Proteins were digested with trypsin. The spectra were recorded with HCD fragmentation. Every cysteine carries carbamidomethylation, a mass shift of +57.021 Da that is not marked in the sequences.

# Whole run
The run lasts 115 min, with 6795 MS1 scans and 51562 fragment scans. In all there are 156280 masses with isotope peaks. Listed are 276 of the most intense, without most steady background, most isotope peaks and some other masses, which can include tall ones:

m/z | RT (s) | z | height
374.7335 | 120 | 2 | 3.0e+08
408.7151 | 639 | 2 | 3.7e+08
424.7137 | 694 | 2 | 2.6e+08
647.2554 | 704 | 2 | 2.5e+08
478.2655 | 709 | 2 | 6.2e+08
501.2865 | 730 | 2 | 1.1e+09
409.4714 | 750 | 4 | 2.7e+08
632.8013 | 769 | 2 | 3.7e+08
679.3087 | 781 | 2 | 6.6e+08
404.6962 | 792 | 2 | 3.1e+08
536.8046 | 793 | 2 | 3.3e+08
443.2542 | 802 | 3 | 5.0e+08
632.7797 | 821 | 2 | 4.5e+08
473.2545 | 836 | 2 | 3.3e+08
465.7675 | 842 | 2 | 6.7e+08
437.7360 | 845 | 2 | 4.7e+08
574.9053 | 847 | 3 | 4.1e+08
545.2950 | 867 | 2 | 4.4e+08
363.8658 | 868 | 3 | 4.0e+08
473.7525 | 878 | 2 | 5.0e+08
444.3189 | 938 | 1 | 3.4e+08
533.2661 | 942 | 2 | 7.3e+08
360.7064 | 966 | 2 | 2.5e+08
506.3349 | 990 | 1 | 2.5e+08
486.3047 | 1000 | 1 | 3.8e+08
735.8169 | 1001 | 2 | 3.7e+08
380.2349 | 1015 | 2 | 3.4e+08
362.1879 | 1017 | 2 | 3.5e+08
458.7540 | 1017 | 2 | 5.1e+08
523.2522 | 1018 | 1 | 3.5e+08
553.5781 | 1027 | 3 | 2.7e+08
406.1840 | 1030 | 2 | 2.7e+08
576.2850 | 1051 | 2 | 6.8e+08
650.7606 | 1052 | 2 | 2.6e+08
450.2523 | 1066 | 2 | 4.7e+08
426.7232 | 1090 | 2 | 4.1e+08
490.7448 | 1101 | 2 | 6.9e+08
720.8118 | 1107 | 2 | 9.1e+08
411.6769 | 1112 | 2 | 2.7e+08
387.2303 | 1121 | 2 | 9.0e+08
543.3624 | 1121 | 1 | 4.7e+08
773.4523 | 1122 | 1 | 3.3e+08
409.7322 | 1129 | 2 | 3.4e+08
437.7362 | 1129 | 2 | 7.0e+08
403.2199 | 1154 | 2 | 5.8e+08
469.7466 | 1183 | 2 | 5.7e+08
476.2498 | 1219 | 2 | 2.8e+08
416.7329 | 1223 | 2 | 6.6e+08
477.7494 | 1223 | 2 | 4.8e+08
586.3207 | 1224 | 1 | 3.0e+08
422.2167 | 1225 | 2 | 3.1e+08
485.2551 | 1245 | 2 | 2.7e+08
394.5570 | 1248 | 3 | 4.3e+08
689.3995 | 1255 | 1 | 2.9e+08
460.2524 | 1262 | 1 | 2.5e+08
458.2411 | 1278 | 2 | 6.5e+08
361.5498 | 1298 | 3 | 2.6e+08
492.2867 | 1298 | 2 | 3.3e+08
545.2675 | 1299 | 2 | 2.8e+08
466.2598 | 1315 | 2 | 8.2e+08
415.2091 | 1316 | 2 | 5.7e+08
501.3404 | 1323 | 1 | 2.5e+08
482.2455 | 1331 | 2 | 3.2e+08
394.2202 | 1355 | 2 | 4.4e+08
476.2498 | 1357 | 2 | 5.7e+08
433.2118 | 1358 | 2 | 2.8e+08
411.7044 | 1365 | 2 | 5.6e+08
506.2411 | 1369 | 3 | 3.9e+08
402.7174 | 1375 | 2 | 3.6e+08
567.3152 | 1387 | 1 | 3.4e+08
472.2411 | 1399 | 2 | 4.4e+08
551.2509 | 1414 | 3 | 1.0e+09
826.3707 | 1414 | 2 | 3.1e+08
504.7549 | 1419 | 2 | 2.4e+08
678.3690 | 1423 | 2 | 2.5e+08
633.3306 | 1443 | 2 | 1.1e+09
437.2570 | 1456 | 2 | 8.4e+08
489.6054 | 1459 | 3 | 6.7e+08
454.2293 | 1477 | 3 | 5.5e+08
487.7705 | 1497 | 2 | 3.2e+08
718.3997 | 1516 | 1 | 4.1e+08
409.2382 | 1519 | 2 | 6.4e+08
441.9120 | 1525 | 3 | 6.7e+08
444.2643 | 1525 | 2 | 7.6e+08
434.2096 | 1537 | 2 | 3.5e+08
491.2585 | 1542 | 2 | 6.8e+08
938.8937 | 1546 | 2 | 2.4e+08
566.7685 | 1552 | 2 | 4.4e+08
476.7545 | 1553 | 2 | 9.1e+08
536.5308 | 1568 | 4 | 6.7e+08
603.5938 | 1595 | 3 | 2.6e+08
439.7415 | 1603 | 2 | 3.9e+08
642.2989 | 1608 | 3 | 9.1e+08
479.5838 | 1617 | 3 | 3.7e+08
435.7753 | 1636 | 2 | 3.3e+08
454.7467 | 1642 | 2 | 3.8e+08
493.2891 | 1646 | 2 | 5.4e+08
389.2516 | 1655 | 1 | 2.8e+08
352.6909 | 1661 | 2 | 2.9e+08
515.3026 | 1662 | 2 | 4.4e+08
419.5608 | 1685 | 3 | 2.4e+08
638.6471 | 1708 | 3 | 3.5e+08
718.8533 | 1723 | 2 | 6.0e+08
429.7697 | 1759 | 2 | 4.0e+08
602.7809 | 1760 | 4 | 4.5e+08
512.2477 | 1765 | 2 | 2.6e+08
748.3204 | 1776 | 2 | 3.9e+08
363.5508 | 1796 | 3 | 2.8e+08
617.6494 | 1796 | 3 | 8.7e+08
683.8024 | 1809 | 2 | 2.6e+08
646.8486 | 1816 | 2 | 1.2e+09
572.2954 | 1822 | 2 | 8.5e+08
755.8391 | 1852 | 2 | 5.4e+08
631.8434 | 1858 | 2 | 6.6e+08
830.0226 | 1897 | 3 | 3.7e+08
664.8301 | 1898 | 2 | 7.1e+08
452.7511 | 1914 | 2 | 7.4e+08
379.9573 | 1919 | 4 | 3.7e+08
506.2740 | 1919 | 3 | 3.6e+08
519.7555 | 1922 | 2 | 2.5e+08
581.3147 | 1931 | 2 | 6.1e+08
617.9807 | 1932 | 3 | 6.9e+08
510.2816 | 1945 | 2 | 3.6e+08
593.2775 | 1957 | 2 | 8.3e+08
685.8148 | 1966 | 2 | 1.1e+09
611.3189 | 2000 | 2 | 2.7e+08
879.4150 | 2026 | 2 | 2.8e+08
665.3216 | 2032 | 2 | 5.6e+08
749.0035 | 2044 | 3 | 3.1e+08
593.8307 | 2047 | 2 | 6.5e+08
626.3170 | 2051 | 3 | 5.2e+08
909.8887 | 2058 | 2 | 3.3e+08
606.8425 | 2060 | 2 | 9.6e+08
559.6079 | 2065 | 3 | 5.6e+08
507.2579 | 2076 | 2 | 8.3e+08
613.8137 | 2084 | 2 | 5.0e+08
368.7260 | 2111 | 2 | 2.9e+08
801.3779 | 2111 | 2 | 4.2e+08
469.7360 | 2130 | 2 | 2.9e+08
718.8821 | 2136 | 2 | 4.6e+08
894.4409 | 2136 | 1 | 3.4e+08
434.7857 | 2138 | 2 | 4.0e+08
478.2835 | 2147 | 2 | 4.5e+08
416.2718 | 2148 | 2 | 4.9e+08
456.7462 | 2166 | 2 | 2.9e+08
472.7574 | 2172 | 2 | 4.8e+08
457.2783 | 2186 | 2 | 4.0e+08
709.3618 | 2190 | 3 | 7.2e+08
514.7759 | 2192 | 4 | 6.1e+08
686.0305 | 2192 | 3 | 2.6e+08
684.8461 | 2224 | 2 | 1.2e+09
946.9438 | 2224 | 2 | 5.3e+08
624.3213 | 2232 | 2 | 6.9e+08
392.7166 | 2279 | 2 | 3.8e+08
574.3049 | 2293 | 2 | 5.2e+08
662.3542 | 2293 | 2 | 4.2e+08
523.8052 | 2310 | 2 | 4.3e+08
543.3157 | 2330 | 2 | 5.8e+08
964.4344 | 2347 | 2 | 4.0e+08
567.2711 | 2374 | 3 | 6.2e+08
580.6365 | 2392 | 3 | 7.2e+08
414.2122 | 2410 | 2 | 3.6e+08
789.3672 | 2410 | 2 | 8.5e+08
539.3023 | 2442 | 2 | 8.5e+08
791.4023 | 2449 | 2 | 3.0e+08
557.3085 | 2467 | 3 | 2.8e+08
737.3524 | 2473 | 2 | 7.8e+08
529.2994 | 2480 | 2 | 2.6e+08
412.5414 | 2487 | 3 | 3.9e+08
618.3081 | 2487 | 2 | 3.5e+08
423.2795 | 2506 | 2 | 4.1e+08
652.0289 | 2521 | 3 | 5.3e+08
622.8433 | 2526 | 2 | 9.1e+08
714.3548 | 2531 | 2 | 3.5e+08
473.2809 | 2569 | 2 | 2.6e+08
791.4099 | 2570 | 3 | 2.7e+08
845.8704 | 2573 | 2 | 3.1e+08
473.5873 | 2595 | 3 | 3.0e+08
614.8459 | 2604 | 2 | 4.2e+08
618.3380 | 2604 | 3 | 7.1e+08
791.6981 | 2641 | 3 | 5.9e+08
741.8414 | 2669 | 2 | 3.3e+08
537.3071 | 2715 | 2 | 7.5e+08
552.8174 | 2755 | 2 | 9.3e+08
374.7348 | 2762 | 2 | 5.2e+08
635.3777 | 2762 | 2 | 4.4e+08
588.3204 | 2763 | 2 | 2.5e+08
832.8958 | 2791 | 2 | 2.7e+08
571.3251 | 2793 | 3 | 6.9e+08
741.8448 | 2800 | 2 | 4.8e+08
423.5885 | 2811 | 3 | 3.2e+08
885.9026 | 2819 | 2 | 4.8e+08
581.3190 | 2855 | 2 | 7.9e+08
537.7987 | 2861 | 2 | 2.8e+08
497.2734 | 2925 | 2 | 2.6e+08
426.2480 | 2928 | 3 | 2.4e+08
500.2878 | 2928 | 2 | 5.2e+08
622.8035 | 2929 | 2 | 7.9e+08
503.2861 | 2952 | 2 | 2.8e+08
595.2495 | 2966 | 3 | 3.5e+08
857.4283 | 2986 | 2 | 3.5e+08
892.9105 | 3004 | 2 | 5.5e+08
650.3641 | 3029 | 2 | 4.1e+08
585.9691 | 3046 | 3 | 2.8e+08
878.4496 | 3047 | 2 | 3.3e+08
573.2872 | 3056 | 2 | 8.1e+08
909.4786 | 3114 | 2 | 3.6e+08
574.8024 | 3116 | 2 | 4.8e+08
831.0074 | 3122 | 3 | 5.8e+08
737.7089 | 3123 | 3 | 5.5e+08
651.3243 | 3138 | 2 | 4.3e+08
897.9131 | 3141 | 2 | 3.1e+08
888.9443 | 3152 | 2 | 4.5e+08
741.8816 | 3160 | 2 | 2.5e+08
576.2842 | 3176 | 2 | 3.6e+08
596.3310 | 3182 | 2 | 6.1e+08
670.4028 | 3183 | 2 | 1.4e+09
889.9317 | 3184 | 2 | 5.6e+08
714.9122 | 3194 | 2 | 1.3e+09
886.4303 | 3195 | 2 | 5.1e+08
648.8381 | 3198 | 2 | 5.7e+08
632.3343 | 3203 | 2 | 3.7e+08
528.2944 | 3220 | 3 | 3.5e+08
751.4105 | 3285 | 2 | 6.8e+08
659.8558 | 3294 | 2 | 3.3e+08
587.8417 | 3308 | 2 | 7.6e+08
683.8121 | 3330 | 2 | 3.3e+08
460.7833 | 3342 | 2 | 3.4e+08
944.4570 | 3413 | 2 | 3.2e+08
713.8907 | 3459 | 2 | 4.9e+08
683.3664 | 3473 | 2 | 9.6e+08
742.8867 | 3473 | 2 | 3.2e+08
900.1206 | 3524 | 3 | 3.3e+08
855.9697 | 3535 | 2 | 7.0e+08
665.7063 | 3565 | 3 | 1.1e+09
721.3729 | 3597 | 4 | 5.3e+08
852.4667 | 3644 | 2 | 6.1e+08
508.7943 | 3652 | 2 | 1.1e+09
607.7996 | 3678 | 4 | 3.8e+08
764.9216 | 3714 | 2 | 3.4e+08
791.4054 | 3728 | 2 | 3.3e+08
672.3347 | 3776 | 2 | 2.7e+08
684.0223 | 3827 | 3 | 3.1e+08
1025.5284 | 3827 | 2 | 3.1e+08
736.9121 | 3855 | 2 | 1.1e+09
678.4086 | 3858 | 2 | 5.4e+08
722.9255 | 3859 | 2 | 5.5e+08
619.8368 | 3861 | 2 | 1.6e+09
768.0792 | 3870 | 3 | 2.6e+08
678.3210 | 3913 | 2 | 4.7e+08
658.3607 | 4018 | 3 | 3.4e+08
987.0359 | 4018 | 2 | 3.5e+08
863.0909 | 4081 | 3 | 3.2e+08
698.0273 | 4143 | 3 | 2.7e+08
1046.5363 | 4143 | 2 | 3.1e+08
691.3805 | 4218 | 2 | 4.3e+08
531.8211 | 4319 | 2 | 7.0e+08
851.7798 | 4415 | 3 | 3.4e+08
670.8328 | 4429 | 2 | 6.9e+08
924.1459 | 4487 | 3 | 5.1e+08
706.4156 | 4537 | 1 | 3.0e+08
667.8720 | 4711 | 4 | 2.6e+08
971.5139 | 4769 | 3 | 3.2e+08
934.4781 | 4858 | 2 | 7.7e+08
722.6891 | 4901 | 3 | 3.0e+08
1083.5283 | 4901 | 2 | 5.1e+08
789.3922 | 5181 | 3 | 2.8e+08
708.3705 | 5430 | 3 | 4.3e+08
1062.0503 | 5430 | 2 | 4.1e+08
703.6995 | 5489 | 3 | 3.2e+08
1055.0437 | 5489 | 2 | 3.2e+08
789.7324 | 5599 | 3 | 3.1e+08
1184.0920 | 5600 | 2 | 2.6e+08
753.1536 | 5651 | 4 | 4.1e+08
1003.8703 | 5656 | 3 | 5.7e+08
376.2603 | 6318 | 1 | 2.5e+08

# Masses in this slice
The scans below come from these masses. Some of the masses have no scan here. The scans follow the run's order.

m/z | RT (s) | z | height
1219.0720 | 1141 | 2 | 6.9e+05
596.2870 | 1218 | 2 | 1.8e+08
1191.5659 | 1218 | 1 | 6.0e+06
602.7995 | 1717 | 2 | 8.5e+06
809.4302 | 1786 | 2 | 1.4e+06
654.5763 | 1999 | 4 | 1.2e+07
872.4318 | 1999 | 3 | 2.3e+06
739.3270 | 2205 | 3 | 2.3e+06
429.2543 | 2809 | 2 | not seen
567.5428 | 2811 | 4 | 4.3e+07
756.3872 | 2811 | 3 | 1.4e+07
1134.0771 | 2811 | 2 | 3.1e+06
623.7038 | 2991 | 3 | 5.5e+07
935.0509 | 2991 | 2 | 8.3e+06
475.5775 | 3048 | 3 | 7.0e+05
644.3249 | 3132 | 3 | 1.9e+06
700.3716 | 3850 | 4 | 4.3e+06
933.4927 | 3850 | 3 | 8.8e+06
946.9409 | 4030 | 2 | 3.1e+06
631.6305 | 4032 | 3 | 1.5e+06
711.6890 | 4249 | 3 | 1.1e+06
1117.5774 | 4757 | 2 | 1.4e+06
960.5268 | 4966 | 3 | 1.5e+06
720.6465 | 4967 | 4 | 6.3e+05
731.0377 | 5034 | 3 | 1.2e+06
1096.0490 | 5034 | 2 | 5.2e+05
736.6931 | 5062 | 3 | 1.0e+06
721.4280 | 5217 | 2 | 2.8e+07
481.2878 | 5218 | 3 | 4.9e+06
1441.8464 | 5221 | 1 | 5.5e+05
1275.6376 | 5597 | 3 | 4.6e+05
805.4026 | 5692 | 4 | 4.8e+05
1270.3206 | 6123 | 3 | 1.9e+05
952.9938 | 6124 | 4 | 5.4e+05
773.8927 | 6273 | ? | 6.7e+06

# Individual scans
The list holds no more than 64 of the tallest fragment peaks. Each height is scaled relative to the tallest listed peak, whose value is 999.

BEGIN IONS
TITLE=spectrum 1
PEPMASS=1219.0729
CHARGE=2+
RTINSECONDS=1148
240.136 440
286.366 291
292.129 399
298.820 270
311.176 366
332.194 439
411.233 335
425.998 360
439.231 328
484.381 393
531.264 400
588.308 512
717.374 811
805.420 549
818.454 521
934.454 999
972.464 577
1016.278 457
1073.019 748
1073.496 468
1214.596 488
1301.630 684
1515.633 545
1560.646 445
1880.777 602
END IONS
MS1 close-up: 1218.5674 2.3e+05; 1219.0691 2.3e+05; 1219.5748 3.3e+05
Matched peaks: 332.194 (y3) | 588.308 (y5) | 1214.596 (y10) | 1301.630 (y11) | 1073.019 (y19++) | 292.129 (b3) | 531.264 (b6) | 972.464 (b10) | 240.136 (int(APA)) | 311.176 (int(APAA)) | 439.231 (int(PAAAQ))
Candidates, best first:
1. YGAPAAAQQNYSQNQQQQQGQK with an M+1 precursor | highly likely, 90%

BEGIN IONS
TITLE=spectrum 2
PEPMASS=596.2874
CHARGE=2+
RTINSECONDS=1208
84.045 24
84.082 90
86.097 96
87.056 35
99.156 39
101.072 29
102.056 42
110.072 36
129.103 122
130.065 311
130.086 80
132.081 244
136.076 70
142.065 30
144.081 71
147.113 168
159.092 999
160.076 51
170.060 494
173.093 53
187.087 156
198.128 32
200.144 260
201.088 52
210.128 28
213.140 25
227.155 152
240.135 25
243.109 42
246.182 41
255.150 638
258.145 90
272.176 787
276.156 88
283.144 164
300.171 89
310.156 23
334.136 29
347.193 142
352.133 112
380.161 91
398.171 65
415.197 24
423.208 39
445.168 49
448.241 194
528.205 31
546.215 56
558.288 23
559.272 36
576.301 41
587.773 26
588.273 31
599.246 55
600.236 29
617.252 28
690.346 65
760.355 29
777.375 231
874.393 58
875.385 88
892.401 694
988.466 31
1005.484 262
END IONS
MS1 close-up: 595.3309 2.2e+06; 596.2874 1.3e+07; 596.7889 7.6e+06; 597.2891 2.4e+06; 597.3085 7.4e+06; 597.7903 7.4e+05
Matched peaks: 147.113 (y1) | 276.156 (y2) | 347.193 (y3) | 448.241 (y4) | 576.301 (y5) | 690.346 (y6) | 777.375 (y7) | 892.401 (y8) | 1005.484 (y9) | 300.171 (b2) | 415.197 (b3) | 129.103 (y1-H2O) | 130.086 (y1-NH3) | 258.145 (y2-H2O) | 558.288 (y5-H2O) | 559.272 (y5-NH3) | 760.355 (y7-NH3) | 874.393 (y8-H2O) | 988.466 (y9-NH3) | 599.246 (b5-NH3) | 272.176 (a2) | 587.773 (prec-NH3++) | 173.093 (int(TA)) | 201.088 (int(AE)) | 243.109 (int(NQ)) | 445.168 (int(DSNQ)) | 84.045 (immonium E-H2O) | 84.082 (immonium K-NH3) | 86.097 (immonium L/I) | 87.056 (immonium N) | 101.072 (immonium Q) | 102.056 (immonium E) | 159.092 (immonium W) | 588.273 (prec-NH3++ isotope)
Candidates, best first:
1. WLDSNQTAEK | almost certain, 99%

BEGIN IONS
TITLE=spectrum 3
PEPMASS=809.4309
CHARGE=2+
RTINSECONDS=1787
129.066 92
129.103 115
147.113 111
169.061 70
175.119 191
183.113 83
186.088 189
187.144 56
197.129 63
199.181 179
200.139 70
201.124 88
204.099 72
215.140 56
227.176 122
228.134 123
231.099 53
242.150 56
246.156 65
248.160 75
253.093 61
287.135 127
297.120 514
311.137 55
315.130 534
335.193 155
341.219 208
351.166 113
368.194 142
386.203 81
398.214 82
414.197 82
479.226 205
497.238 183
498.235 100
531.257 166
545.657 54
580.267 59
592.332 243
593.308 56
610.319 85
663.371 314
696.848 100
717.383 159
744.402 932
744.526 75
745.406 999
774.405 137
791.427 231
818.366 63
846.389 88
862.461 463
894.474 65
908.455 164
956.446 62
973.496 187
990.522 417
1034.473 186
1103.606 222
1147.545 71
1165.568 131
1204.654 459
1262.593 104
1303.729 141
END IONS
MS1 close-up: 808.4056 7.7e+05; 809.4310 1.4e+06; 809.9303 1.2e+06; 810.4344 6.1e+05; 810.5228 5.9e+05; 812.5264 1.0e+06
Matched peaks: 147.113 (y1) | 248.160 (y2) | 335.193 (y3) | 592.332 (y6) | 663.371 (y7) | 791.427 (y8) | 862.461 (y9) | 990.522 (y10) | 1103.606 (y11) | 1204.654 (y12) | 1303.729 (y13) | 315.130 (b3) | 414.197 (b4) | 129.103 (y1-H2O) | 774.405 (y8-NH3) | 973.496 (y10-NH3) | 169.061 (b2-H2O) | 297.120 (b3-H2O) | 497.238 (b5-H2O) | 610.319 (b6-H2O) | 287.135 (a3) | 386.203 (a4) | 129.066 (int(AG)) | 183.113 (int(VT-H2O)) | 186.088 (int(GQ)) | 187.144 (int(TI-CO)) | 197.129 (int(TI-H2O)) | 200.139 (int(QV-CO)) | 201.124 (int(VT)) | 215.140 (int(TI)) | 228.134 (int(QV)) | 242.150 (int(IQ))
Candidates, best first:
1. EGQVTIQAQAGSLSTK | almost certain, 99%

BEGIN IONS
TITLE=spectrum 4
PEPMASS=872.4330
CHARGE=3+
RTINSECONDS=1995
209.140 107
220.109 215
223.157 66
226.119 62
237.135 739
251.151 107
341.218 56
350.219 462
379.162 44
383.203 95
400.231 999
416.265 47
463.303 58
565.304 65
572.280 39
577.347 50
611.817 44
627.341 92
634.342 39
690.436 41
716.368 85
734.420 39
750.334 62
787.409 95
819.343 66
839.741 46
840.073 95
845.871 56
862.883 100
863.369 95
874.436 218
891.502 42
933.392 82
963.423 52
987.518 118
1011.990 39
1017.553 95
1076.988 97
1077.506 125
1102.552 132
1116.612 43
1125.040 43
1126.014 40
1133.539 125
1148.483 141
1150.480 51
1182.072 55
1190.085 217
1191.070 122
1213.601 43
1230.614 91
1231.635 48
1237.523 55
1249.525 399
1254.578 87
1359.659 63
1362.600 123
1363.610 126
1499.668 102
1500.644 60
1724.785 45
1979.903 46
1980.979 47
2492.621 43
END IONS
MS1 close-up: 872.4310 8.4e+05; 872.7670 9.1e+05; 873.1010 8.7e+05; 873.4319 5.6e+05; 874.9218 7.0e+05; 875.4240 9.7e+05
Matched peaks: 400.231 (y3) | 572.280 (y5) | 819.343 (y7) | 933.392 (y8) | 1148.483 (y10) | 1249.525 (y11) | 1362.600 (y12) | 1499.668 (y13) | 750.334 (y13++) | 1724.785 (y15) | 862.883 (y15++) | 963.423 (y17++) | 1076.988 (y19++) | 1133.539 (y20++) | 1190.085 (y21++) | 237.135 (b2) | 350.219 (b3) | 463.303 (b4) | 577.347 (b5) | 690.436 (b6) | 891.502 (b8) | 1116.612 (b10) | 627.341 (b11++) | 734.420 (b13++) | 383.203 (y3-NH3) | 1125.040 (y20-NH3++) | 209.140 (a2) | 223.157 (int(HL-CO)) | 226.119 (int(PQ)) | 251.151 (int(HL)) | 341.218 (int(LLN)) | 1363.610 (y12 isotope)
Candidates, best first:
1. VHLLNLNSPQHITSQNCSGDPQR | almost certain, 99%

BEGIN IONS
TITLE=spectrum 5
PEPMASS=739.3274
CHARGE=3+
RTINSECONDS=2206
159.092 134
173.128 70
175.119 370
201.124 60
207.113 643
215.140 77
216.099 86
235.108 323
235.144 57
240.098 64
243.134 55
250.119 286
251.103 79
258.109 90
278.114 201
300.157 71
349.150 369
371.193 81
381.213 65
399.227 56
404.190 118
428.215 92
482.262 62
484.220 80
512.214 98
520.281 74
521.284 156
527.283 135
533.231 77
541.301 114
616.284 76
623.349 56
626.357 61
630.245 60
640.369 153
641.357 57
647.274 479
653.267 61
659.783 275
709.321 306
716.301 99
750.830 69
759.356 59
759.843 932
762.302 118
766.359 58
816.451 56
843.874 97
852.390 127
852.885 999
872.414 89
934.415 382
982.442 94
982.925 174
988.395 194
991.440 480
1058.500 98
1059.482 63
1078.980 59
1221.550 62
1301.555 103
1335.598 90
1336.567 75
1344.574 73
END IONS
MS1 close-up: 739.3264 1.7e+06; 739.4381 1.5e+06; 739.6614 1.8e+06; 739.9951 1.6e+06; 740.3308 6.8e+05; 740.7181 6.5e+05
Matched peaks: 175.119 (y1) | 404.190 (y3) | 533.231 (y4) | 647.274 (y5) | 762.302 (y6) | 988.395 (y8) | 659.783 (y11++) | 709.321 (y12++) | 759.843 (y13++) | 852.885 (y14++) | 934.415 (y15++) | 991.440 (y16++) | 235.108 (b2) | 349.150 (b3) | 512.214 (b4) | 630.245 (y5-NH3) | 843.874 (y14-H2O++) | 982.925 (y16-NH3++) | 207.113 (a2) | 484.220 (a4) | 173.128 (int(TV-CO)) | 201.124 (int(TV)) | 250.119 (int(YN-CO)) | 278.114 (int(YN)) | 159.092 (immonium W)
Candidates, best first:
1. AYNYWTVSSRPEN[Deamidated]NENDR | almost certain, 98%

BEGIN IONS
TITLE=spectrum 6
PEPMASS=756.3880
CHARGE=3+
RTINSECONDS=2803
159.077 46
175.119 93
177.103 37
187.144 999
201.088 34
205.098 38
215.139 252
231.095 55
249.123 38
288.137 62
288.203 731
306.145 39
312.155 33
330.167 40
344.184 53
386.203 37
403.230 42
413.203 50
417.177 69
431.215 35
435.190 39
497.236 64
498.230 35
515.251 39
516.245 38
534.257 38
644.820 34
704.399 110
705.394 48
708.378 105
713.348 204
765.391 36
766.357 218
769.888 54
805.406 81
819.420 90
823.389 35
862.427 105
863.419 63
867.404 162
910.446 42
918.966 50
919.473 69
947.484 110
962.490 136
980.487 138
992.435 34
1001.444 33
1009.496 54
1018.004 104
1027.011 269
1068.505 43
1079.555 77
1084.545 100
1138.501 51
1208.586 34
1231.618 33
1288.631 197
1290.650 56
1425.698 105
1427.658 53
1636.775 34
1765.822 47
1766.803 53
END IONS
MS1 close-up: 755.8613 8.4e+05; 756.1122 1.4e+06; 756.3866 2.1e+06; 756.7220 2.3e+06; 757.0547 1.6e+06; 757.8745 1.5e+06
Matched peaks: 175.119 (y1) | 288.203 (y2) | 403.230 (y3) | 704.399 (y6) | 819.420 (y7) | 947.484 (y8) | 1084.545 (y9) | 1231.618 (y10) | 1288.631 (y11) | 644.820 (y11++) | 1425.698 (y12) | 713.348 (y12++) | 769.888 (y13++) | 805.406 (y14++) | 862.427 (y15++) | 918.966 (y16++) | 962.490 (y17++) | 1027.011 (y18++) | 215.139 (b2) | 344.184 (b3) | 431.215 (b4) | 1765.822 (b16) | 386.203 (y3-NH3) | 534.257 (y9-NH3++) | 910.446 (y16-NH3++) | 1018.004 (y18-H2O++) | 413.203 (b4-H2O) | 187.144 (a2) | 177.103 (int(GF-CO)) | 205.098 (int(GF)) | 312.155 (int(IES-H2O)) | 330.167 (int(IES)) | 919.473 (y16++ isotope)
Candidates, best first:
1. TIESLNALHGFHQDTTVDLR | almost certain, 99%

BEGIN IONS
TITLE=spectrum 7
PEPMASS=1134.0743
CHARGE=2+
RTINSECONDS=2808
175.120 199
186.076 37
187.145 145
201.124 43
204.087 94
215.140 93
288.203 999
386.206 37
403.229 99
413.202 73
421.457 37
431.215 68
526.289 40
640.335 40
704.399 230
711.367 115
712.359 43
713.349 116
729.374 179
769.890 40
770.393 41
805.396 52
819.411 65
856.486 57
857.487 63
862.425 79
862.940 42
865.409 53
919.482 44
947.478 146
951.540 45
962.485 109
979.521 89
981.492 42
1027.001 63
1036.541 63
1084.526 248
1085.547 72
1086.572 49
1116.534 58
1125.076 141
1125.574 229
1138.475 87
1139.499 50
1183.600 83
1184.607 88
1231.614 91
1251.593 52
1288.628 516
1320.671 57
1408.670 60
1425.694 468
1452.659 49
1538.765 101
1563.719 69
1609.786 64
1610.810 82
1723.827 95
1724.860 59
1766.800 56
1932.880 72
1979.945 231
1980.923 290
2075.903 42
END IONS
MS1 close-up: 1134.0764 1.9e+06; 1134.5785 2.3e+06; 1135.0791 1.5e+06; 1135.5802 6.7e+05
Same neutral mass as scan 6, in a different charge state and at about the same time. Shared peaks include scan 6's y11, y12, y12++, y13++, y14++, y15++, y17++ and y18++.
Matched peaks: 175.120 (y1) | 288.203 (y2) | 403.229 (y3) | 704.399 (y6) | 819.411 (y7) | 947.478 (y8) | 1084.526 (y9) | 1231.614 (y10) | 1288.628 (y11) | 1425.694 (y12) | 713.349 (y12++) | 1538.765 (y13) | 769.890 (y13++) | 1609.786 (y14) | 805.396 (y14++) | 1723.827 (y15) | 862.425 (y15++) | 962.485 (y17++) | 1027.001 (y18++) | 215.140 (b2) | 431.215 (b4) | 729.374 (b7) | 979.521 (b9) | 1036.541 (b10) | 1183.600 (b11) | 1320.671 (b12) | 1979.945 (b18) | 386.206 (y3-NH3) | 1408.670 (y12-NH3) | 413.202 (b4-H2O) | 526.289 (b5-H2O) | 640.335 (b6-H2O) | 711.367 (b7-H2O) | 712.359 (b7-NH3) | 187.145 (a2) | 1125.076 (prec-H2O++) | 1125.574 (prec-NH3++) | 201.124 (int(SL)) | 770.393 (y13++ isotope) | 1184.607 (b11 isotope)
Candidates, best first:
1. TIESLNALHGFHQDTTVDLR | almost certain, 99%

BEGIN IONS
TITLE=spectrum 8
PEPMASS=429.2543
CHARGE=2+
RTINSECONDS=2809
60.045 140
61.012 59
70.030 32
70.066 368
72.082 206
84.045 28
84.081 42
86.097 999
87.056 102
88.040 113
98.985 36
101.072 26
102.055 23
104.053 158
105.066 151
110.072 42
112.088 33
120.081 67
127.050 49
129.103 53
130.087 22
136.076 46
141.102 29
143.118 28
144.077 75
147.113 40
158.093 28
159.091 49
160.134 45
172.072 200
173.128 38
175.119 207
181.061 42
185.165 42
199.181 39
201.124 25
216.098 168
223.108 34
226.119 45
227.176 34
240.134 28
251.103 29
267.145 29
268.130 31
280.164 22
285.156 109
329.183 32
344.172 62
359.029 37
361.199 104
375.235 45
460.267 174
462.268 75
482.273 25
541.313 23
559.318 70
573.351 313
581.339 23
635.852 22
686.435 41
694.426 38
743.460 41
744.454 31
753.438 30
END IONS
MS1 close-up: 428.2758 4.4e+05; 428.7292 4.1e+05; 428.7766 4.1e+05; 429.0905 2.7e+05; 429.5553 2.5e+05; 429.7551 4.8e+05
Matched peaks: 175.119 (y1) | 361.199 (y2) | 460.267 (y3) | 573.351 (y4) | 686.435 (y5) | 743.460 (y6) | 172.072 (b2) | 285.156 (b3) | 158.093 (y1-NH3) | 344.172 (y2-NH3) | 267.145 (b3-H2O) | 268.130 (b3-NH3) | 87.056 (a1) | 144.077 (a2) | 199.181 (int(LL-CO)) | 227.176 (int(LL)) | 72.082 (immonium V) | 86.097 (immonium L/I) | 112.088 (immonium R-NH3) | 159.091 (immonium W)
Candidates, best first:
1. NGLLVWR | almost certain, 99%

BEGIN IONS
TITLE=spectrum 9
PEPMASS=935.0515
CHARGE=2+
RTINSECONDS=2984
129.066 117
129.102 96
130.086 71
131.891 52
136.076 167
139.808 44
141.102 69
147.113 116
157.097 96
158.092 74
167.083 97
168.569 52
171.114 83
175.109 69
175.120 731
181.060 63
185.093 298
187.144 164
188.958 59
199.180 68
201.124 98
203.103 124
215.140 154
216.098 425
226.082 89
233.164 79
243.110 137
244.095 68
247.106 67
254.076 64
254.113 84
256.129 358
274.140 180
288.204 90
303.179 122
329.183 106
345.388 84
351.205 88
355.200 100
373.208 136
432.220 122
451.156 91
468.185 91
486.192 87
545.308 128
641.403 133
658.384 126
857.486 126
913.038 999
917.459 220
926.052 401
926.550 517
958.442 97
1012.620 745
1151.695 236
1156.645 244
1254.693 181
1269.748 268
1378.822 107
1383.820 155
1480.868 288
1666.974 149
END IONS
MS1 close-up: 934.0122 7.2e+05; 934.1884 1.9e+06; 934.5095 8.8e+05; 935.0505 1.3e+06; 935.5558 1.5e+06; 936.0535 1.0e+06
Matched peaks: 175.120 (y1) | 288.204 (y2) | 1012.620 (y9) | 641.403 (y11++) | 203.103 (b2) | 274.140 (b3) | 373.208 (b4) | 857.486 (b8) | 1254.693 (b12) | 1480.868 (b14) | 158.092 (y1-NH3) | 1151.695 (y10-NH3) | 1378.822 (y12-NH3) | 185.093 (b2-H2O) | 256.129 (b3-H2O) | 355.200 (b4-H2O) | 175.109 (a2) | 926.052 (prec-H2O++) | 926.550 (prec-NH3++) | 171.114 (int(AV)) | 187.144 (int(LT-CO)) | 201.124 (int(VT)) | 215.140 (int(LT)) | 216.098 (int(TN)) | 329.183 (int(TNL))
Candidates, best first:
1. TTAVTNLRPNSVLLTIR | almost certain, 99%

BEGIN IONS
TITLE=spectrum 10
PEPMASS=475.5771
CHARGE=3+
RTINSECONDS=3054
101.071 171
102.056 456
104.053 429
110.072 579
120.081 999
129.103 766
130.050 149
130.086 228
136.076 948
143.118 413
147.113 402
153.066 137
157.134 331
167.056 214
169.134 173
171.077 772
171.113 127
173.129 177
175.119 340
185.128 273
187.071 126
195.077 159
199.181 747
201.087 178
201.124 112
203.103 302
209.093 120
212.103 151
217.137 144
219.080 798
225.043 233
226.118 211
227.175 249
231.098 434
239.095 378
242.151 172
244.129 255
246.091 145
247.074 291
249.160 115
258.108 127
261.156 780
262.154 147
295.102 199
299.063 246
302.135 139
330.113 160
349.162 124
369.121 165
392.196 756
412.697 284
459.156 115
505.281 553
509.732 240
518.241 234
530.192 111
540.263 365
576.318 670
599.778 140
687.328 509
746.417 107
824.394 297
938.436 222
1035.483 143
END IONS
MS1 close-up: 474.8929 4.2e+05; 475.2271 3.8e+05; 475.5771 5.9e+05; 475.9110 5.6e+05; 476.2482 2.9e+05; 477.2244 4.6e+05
Matched peaks: 175.119 (y1) | 262.154 (y2) | 540.263 (y4) | 687.328 (y5) | 824.394 (y6) | 412.697 (y6++) | 938.436 (y7) | 1035.483 (y8) | 518.241 (y8++) | 599.778 (y9++) | 227.175 (b2) | 509.732 (y8-NH3++) | 199.181 (a2) | 349.162 (int(PNH)) | 104.053 (immonium M) | 110.072 (immonium H) | 120.081 (immonium F) | 136.076 (immonium Y)
Candidates, best first:
1. LLYPNHFFMSR | almost certain, 99%

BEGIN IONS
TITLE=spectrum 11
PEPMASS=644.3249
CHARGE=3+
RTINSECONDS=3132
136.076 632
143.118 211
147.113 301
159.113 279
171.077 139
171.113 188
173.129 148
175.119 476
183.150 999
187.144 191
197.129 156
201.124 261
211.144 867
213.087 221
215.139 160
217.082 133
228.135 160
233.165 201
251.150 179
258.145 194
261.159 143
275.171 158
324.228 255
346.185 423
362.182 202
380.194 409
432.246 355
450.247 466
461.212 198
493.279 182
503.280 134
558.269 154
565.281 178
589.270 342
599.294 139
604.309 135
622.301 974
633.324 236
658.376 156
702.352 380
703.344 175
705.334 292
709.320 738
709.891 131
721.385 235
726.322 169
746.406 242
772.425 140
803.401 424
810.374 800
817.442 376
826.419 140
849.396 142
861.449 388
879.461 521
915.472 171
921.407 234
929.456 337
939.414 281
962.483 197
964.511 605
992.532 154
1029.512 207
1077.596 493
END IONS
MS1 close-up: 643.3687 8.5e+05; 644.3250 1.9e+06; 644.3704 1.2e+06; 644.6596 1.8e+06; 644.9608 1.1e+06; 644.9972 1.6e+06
Matched peaks: 175.119 (y1) | 450.247 (y3) | 565.281 (y4) | 622.301 (y5) | 709.320 (y6) | 810.374 (y7) | 939.414 (y8) | 380.194 (b3) | 493.279 (b4) | 721.385 (b6) | 879.461 (b8) | 992.532 (b9) | 921.407 (y8-H2O) | 461.212 (y8-H2O++) | 362.182 (b3-H2O) | 604.309 (b5-H2O) | 861.449 (b8-H2O) | 215.139 (a2) | 258.145 (int(VTG))
Candidates, best first:
1. EIHLEVTGLETSGDQFR | almost certain, 99%
Likely also present: SVYAHFPINVTLQDGNR/3 at m/z 644.34, with 346.185 (y3) | 558.269 (b5) | 589.270 (y5) | 702.352 (y6) | 705.334 (b6) | 803.401 (y7) | 915.472 (b8) | 1029.512 (b9)

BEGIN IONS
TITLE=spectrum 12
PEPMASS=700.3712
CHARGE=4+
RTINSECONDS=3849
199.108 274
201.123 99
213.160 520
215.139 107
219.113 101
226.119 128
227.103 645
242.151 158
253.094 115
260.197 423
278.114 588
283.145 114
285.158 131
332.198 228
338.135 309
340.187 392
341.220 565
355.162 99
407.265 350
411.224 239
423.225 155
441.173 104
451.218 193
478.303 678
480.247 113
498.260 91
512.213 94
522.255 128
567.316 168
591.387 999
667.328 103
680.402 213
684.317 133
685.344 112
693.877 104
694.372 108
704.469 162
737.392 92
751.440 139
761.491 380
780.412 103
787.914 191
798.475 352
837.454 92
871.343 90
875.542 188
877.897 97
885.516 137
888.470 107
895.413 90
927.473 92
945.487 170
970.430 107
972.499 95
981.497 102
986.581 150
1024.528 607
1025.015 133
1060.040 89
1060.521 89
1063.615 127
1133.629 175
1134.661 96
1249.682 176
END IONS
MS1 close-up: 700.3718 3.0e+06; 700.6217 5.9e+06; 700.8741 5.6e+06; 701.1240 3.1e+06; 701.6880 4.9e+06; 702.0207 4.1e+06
Matched peaks: 260.197 (y2) | 407.265 (y3) | 478.303 (y4) | 591.387 (y5) | 704.469 (y6) | 761.491 (y7) | 875.542 (y8) | 1063.615 (y10) | 1134.661 (y11) | 1249.682 (y12) | 693.877 (y13++) | 737.392 (y14++) | 787.914 (y15++) | 837.454 (y16++) | 945.487 (y18++) | 1060.040 (y21++) | 213.160 (b2) | 341.220 (b3) | 567.316 (b5) | 680.402 (b6) | 751.440 (b7) | 1024.528 (b10) | 972.499 (y19-NH3++) | 199.108 (int(PE-CO)) | 201.123 (int(TV)) | 219.113 (int(AF)) | 226.119 (int(QP)) | 227.103 (int(PE)) | 242.151 (int(IQ)) | 253.094 (int(HD)) | 285.158 (int(NGL)) | 332.198 (int(IAF)) | 340.187 (int(PEL)) | 355.162 (int(QPE)) | 411.224 (int(PELA)) | 441.173 (int(TSHD)) | 498.260 (int(PELAS))
Candidates, best first:
1. VIQPELASADTVTSHDASTNGLIAFIK | almost certain, 99%

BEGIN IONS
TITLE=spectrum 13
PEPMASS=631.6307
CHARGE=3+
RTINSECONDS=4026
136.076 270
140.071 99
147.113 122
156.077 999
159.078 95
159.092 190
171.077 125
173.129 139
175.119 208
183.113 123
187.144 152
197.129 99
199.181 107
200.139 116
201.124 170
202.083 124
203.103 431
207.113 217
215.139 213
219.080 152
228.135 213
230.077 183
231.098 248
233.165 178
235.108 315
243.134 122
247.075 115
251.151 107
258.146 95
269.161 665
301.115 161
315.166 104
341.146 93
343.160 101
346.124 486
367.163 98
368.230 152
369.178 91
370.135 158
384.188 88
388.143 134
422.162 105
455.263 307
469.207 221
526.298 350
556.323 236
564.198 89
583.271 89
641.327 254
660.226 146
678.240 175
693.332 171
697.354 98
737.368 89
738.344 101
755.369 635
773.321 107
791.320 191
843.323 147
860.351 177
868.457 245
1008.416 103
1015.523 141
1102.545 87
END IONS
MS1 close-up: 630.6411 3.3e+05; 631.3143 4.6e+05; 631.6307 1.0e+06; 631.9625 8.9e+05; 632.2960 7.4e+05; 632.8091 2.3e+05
Matched peaks: 156.077 (y1) | 269.161 (y2) | 368.230 (y3) | 455.263 (y4) | 228.135 (y4++) | 526.298 (y5) | 641.327 (y6) | 755.369 (y7) | 868.457 (y8) | 1015.523 (y9) | 1102.545 (y10) | 231.098 (b2) | 346.124 (b3) | 564.198 (b5) | 678.240 (b6) | 791.320 (b7) | 251.151 (y2-H2O) | 738.344 (y7-NH3) | 660.226 (b6-H2O) | 773.321 (b7-H2O) | 860.351 (b8-H2O) | 203.103 (a2) | 159.078 (int(AS)) | 173.129 (int(LS-CO)) | 183.113 (int(LS-H2O)) | 201.124 (int(LS)) | 202.083 (int(SN)) | 207.113 (int(SF-CO)) | 219.080 (int(MS)) | 230.077 (int(ND)) | 235.108 (int(SF)) | 247.075 (int(DM)) | 258.146 (int(ASV)) | 301.115 (int(NDA)) | 315.166 (int(SNL)) | 343.160 (int(LND))
Candidates, best first:
1. TEDMSNLSFLNDASVLH | almost certain, 99%

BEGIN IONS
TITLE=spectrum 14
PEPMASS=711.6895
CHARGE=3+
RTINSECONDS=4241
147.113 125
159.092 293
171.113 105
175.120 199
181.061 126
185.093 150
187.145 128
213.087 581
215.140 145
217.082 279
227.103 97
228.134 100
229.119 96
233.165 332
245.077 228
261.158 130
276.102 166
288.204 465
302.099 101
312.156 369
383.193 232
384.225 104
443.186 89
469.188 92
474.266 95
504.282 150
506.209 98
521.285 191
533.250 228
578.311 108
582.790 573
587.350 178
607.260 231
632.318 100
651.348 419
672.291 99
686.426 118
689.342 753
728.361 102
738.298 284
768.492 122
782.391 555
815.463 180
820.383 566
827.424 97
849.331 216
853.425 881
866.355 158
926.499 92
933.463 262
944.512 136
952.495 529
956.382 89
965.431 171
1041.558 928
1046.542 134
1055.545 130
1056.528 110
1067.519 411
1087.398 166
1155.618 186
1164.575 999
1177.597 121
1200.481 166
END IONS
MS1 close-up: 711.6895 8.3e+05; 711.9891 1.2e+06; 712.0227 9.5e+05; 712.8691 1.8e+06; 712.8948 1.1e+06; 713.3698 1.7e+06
Matched peaks: 147.113 (y1) | 506.209 (y4) | 607.260 (y5) | 738.298 (y6) | 866.355 (y7) | 965.431 (y8) | 728.361 (b7) | 827.424 (b8) | 926.499 (b9) | 1055.545 (b10) | 849.331 (y7-NH3)
Candidates, best first:
1. TGLINNDVVEIVQMTDDEK | highly likely, 90%

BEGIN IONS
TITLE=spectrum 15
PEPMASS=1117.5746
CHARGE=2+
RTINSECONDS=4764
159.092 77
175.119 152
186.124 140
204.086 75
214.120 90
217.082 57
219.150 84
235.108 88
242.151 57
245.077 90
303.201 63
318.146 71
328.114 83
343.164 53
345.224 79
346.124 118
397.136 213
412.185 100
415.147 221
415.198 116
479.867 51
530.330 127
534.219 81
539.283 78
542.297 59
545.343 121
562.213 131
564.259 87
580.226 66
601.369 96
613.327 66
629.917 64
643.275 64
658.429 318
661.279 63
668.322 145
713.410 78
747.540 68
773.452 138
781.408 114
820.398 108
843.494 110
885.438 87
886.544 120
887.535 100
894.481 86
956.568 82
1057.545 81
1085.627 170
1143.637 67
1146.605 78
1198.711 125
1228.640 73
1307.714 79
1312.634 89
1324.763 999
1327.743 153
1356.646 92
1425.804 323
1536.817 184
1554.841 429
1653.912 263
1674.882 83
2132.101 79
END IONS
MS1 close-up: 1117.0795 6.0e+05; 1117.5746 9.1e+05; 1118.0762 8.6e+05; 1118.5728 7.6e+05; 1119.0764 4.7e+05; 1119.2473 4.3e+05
Matched peaks: 175.119 (y1) | 345.224 (y3) | 545.343 (y5) | 658.429 (y6) | 773.452 (y7) | 886.544 (y8) | 1324.763 (y12) | 1425.804 (y13) | 713.410 (y13++) | 1554.841 (y14) | 1653.912 (y15) | 245.077 (b2) | 346.124 (b3) | 580.226 (b5) | 1307.714 (y12-NH3) | 1536.817 (y14-H2O) | 328.114 (b3-H2O) | 415.147 (b4-H2O) | 562.213 (b5-H2O) | 661.279 (b6-H2O) | 217.082 (a2) | 235.108 (int(SF))
Candidates, best first:
1. DETSFVETPNNILDLSIAVR with an M+1 precursor | almost certain, 99%

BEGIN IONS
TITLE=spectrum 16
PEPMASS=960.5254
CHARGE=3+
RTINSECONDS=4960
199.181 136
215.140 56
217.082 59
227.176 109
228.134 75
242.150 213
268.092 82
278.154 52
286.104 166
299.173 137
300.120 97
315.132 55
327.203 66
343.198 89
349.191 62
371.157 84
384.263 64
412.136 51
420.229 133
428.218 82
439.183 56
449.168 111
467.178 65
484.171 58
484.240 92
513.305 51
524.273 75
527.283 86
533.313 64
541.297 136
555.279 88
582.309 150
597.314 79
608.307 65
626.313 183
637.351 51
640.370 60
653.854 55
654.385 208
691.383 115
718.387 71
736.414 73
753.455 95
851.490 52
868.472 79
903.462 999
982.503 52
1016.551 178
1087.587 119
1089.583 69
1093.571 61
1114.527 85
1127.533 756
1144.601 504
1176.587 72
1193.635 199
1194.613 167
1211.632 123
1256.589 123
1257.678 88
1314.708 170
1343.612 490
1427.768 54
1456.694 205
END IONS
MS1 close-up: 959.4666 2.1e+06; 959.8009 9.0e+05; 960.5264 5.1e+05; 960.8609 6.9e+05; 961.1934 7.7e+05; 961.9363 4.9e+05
Matched peaks: 278.154 (y2) | 349.191 (y3) | 420.229 (y4) | 533.313 (y5) | 691.383 (y7) | 903.462 (y9) | 1016.551 (y10) | 1087.587 (y11) | 1144.601 (y12) | 1257.678 (y13) | 1314.708 (y14) | 227.176 (b2) | 541.297 (b5) | 654.385 (b6) | 753.455 (b7) | 868.472 (b8) | 1211.632 (b12) | 524.273 (b5-NH3) | 637.351 (b6-NH3) | 736.414 (b7-NH3) | 1093.571 (b11-NH3) | 1193.635 (b12-H2O) | 1194.613 (b12-NH3) | 199.181 (a2) | 513.305 (a5) | 215.140 (int(TL)) | 228.134 (int(NL)) | 242.150 (int(LQ)) | 299.173 (int(QLG)) | 300.120 (int(PDS)) | 315.132 (int(AEN)) | 327.203 (int(NLV)) | 343.198 (int(TLQ)) | 371.157 (int(PDSA)) | 428.218 (int(IAEN)) | 484.240 (int(PDSAL)) | 555.279 (int(PDSALA))
Candidates, best first:
1. IIAENLVDNGATLQLGIGAIPDSALAAMK | almost certain, 99%

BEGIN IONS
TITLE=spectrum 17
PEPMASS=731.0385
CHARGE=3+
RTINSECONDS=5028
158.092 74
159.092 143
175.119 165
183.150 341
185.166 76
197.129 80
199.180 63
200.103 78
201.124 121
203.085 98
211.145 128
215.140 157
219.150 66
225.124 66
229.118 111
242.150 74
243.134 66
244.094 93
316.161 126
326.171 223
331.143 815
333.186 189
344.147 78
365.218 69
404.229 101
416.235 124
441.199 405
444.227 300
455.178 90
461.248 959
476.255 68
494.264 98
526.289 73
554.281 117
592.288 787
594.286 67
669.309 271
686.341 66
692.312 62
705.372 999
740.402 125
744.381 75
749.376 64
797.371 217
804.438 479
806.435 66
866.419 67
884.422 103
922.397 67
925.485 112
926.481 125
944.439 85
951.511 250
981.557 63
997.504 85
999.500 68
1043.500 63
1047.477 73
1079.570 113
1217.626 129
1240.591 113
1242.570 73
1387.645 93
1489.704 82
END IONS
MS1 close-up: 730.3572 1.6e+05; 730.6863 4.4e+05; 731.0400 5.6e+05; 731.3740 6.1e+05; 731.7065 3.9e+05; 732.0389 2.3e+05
Matched peaks: 175.119 (y1) | 333.186 (y3) | 404.229 (y4) | 461.248 (y5) | 592.288 (y6) | 705.372 (y7) | 804.438 (y8) | 951.511 (y9) | 476.255 (y9++) | 1079.570 (y10) | 203.085 (b2) | 331.143 (b3) | 444.227 (b4) | 884.422 (b8) | 997.504 (b9) | 1240.591 (b11) | 158.092 (y1-NH3) | 316.161 (y3-NH3) | 416.235 (a4) | 183.150 (int(IP-CO)) | 200.103 (int(AQ)) | 201.124 (int(ID-CO)) | 211.145 (int(IP)) | 229.118 (int(ID)) | 242.150 (int(QI)) | 244.094 (int(DQ)) | 326.171 (int(PID)) | 344.147 (int(IDD)) | 441.199 (int(PIDD)) | 554.281 (int(PIDDI)) | 669.309 (int(PIDDID))
Candidates, best first:
1. MAQIPIDDIDQFVLMGAGTR | almost certain, 99%

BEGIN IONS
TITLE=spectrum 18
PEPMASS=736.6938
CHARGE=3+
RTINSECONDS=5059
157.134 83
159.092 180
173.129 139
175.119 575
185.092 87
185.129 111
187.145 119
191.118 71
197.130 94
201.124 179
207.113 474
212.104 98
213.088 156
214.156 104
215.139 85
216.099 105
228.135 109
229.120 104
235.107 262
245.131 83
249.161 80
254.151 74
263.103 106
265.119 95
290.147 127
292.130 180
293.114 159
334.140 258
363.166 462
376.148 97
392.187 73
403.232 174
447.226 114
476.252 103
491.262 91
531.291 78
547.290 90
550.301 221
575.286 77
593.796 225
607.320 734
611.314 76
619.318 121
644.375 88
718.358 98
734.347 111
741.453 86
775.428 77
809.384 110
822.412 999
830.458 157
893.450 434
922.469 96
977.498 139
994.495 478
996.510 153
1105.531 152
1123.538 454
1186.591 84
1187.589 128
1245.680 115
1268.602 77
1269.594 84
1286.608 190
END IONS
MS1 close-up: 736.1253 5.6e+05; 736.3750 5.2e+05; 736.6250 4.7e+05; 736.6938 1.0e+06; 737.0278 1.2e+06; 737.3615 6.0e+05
Matched peaks: 175.119 (y1) | 290.147 (y2) | 403.232 (y3) | 550.301 (y4) | 607.320 (y5) | 822.412 (y7) | 893.450 (y8) | 447.226 (y8++) | 994.495 (y9) | 1123.538 (y10) | 1286.608 (y11) | 235.107 (b2) | 363.166 (b3) | 476.252 (b4) | 547.290 (b5) | 809.384 (b7) | 922.469 (b8) | 718.358 (y6-NH3) | 1105.531 (y10-H2O) | 1268.602 (y11-H2O) | 207.113 (a2) | 157.134 (int(IA-CO)) | 185.129 (int(IA)) | 201.124 (int(DL-CO)) | 216.099 (int(SQ)) | 229.120 (int(DL)) | 263.103 (int(FD)) | 265.119 (int(YE-CO)) | 292.130 (int(YQ)) | 293.114 (int(YE)) | 334.140 (int(AFD))
Candidates, best first:
1. AYQIAFDLYETASQGFLDR | almost certain, 99%

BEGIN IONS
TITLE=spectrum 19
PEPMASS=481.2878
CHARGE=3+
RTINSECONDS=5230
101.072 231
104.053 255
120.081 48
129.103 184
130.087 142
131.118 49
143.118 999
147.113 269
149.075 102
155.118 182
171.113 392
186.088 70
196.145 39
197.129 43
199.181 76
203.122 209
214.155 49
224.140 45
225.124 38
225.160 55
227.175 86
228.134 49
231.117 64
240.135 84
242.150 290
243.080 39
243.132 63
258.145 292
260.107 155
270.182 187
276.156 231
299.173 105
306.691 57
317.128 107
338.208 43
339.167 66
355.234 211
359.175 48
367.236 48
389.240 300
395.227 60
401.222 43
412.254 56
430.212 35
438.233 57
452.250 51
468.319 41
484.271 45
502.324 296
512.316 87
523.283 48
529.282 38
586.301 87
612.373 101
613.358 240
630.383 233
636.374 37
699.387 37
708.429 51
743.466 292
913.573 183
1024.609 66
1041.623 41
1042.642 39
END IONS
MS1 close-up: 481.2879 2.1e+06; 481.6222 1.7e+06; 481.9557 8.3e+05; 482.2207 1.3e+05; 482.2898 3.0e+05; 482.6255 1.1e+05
Matched peaks: 147.113 (y1) | 276.156 (y2) | 389.240 (y3) | 502.324 (y4) | 630.383 (y5) | 743.466 (y6) | 913.573 (y8) | 1041.623 (y9) | 636.374 (y11++) | 171.113 (b2) | 270.182 (b3) | 401.222 (b4) | 529.282 (b5) | 586.301 (b6) | 699.387 (b7) | 129.103 (y1-H2O) | 130.087 (y1-NH3) | 258.145 (y2-H2O) | 612.373 (y5-H2O) | 613.358 (y5-NH3) | 306.691 (y5-H2O++) | 1024.609 (y9-NH3) | 512.316 (y9-H2O++) | 143.118 (a2) | 186.088 (int(QG)) | 199.181 (int(LL-CO)) | 203.122 (int(VM-CO)) | 214.155 (int(LQ-CO)) | 225.124 (int(LE-H2O)) | 227.175 (int(LL)) | 231.117 (int(VM)) | 242.150 (int(LQ)) | 243.132 (int(LE)) | 260.107 (int(MQ)) | 299.173 (int(QGL)) | 317.128 (int(MQG)) | 355.234 (int(LLQ)) | 359.175 (int(VMQ)) | 412.254 (int(QGLL)) | 430.212 (int(MQGL)) | 468.319 (int(LLQL)) | 101.072 (immonium Q) | 104.053 (immonium M)
Candidates, best first:
1. GLVMQGLLQLLEK | almost certain, 99%

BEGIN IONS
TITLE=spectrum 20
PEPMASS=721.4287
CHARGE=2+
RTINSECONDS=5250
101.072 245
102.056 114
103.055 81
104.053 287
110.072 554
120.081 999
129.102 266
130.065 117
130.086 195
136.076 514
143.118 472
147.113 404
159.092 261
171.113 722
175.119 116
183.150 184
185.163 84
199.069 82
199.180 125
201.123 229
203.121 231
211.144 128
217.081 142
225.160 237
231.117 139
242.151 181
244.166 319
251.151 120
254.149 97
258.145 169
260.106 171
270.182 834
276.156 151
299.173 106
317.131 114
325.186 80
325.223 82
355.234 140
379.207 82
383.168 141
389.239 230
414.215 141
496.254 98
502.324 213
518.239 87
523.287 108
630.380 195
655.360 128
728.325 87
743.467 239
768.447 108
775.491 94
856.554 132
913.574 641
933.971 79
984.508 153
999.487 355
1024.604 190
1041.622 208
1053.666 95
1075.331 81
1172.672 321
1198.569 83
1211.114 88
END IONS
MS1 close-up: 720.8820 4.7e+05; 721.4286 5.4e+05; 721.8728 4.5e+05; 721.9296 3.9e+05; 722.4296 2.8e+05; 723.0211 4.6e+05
The same neutral mass as scan 19, at another charge and at about the same time. The peaks in common include that scan's b3, y1, y2, y3, y4, y5, y6 and y8.
Matched peaks: 147.113 (y1) | 276.156 (y2) | 389.239 (y3) | 502.324 (y4) | 630.380 (y5) | 743.467 (y6) | 856.554 (y7) | 913.574 (y8) | 1172.672 (y10) | 171.113 (b2) | 270.182 (b3) | 129.102 (y1-H2O) | 130.086 (y1-NH3) | 258.145 (y2-H2O) | 1024.604 (y9-NH3) | 143.118 (a2) | 203.121 (int(VM-CO)) | 231.117 (int(VM)) | 242.151 (int(LQ)) | 260.106 (int(MQ)) | 299.173 (int(QGL)) | 317.131 (int(MQG)) | 355.234 (int(LLQ)) | 101.072 (immonium Q) | 102.056 (immonium E) | 104.053 (immonium M)
Candidates, best first:
1. GLVMQGLLQLLEK | almost certain, 99%

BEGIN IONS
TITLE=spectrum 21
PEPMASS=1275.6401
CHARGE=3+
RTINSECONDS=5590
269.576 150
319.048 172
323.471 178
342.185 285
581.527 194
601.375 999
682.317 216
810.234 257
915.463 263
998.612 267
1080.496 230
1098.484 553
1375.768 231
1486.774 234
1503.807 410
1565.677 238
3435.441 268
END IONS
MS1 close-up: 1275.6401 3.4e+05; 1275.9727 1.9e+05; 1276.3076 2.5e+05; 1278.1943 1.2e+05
Matched peaks: 601.375 (y5) | 998.612 (y9) | 1503.807 (y13) | 1098.484 (b10) | 1486.774 (y13-NH3) | 342.185 (int(LPM)) | 682.317 (int(PNNEQV))
Candidates, best first:
1. TFIYGSDANEPNNEQVTQLAQEVYNANVLPMLIK with an M+1 precursor | about even, 45%
2. TFIYGSDANEPNNEQVTQLAQEVYN[Deamidated]ANVLPMLIK | less likely, 10%
3. something unlisted | about even, 45%

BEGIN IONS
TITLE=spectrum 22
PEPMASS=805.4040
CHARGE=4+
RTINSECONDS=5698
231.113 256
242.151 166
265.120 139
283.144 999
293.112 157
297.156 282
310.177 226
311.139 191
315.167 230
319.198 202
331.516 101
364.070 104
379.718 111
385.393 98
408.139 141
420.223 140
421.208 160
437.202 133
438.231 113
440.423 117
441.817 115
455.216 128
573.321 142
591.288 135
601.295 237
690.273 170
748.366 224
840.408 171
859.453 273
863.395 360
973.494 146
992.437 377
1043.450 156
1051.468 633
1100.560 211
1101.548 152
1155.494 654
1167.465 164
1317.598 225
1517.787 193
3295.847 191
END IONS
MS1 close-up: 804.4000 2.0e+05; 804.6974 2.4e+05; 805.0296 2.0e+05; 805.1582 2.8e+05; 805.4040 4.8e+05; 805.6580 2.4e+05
Matched peaks: 310.177 (y2) | 438.231 (y3) | 601.295 (y4) | 748.366 (y5) | 863.395 (y6) | 992.437 (y7) | 1155.494 (y8) | 315.167 (b3) | 420.223 (y3-H2O) | 421.208 (y3-NH3) | 297.156 (b3-H2O) | 973.494 (b19-NH3++) | 408.139 (int(YED))
Candidates, best first:
1. VSQIQAEIIAHGPVEAAFTVYEDFYQYK with an M+2 precursor | more likely than not, 75%
2. VSQIQ[Deamidated]AEIIAHGPVEAAFTVYEDFYQYK with an M+1 precursor | less likely, 10%

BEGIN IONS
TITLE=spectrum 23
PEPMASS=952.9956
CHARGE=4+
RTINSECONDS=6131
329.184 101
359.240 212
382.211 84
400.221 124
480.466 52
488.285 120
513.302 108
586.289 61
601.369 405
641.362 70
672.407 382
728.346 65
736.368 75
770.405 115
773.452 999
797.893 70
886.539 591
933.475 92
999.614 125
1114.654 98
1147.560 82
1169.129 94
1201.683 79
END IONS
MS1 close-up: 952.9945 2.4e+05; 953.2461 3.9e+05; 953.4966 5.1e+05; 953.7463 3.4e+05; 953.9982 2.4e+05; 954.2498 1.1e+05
Matched peaks: 359.240 (y3) | 488.285 (y4) | 601.369 (y5) | 672.407 (y6) | 773.452 (y7) | 886.539 (y8) | 999.614 (y9) | 1114.654 (y10) | 1201.683 (y11) | 400.221 (b4) | 513.302 (b5) | 641.362 (b6) | 770.405 (b7) | 933.475 (b8) | 1147.560 (b10) | 382.211 (b4-H2O) | 329.184 (int(ISQ))
Candidates, best first:
1. AISQIQEYVDYYGGSGVQHIALNTSDIITAIEALR | highly likely, 90%

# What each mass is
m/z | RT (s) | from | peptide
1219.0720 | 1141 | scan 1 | YGAPAAAQQNYSQNQQQQQGQK with an M+1 precursor
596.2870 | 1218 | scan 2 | WLDSNQTAEK
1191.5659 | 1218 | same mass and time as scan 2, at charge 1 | WLDSNQTAEK
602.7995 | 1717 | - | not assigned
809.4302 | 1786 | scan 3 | EGQVTIQAQAGSLSTK
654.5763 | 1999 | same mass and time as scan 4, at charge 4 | VHLLNLNSPQHITSQNCSGDPQR
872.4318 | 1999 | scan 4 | VHLLNLNSPQHITSQNCSGDPQR
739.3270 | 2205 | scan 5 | AYNYWTVSSRPEN[Deamidated]NENDR
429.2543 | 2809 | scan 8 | NGLLVWR
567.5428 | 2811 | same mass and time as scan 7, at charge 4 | TIESLNALHGFHQDTTVDLR
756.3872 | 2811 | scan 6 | TIESLNALHGFHQDTTVDLR
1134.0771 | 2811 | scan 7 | TIESLNALHGFHQDTTVDLR
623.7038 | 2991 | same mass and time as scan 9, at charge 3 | TTAVTNLRPNSVLLTIR
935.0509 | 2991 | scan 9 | TTAVTNLRPNSVLLTIR
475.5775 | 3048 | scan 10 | LLYPNHFFMSR
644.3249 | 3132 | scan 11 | EIHLEVTGLETSGDQFR
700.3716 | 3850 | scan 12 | VIQPELASADTVTSHDASTNGLIAFIK
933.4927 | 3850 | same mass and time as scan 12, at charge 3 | VIQPELASADTVTSHDASTNGLIAFIK
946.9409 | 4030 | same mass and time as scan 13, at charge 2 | TEDMSNLSFLNDASVLH
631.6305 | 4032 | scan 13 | TEDMSNLSFLNDASVLH
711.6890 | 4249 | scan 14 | TGLINNDVVEIVQMTDDEK
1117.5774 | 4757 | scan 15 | DETSFVETPNNILDLSIAVR with an M+1 precursor
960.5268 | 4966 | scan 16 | IIAENLVDNGATLQLGIGAIPDSALAAMK
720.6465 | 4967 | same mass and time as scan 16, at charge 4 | IIAENLVDNGATLQLGIGAIPDSALAAMK
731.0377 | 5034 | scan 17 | MAQIPIDDIDQFVLMGAGTR
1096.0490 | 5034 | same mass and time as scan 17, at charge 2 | MAQIPIDDIDQFVLMGAGTR
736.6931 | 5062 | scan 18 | AYQIAFDLYETASQGFLDR
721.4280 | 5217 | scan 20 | GLVMQGLLQLLEK
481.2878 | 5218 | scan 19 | GLVMQGLLQLLEK
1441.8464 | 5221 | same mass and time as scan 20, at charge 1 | GLVMQGLLQLLEK
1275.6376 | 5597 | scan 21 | TFIYGSDANEPNNEQVTQLAQEVYNANVLPMLIK with an M+1 precursor (only a guess)
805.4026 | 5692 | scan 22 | VSQIQAEIIAHGPVEAAFTVYEDFYQYK with an M+2 precursor (uncertain)
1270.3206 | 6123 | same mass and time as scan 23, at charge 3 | AISQIQEYVDYYGGSGVQHIALNTSDIITAIEALR
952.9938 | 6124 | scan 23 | AISQIQEYVDYYGGSGVQHIALNTSDIITAIEALR
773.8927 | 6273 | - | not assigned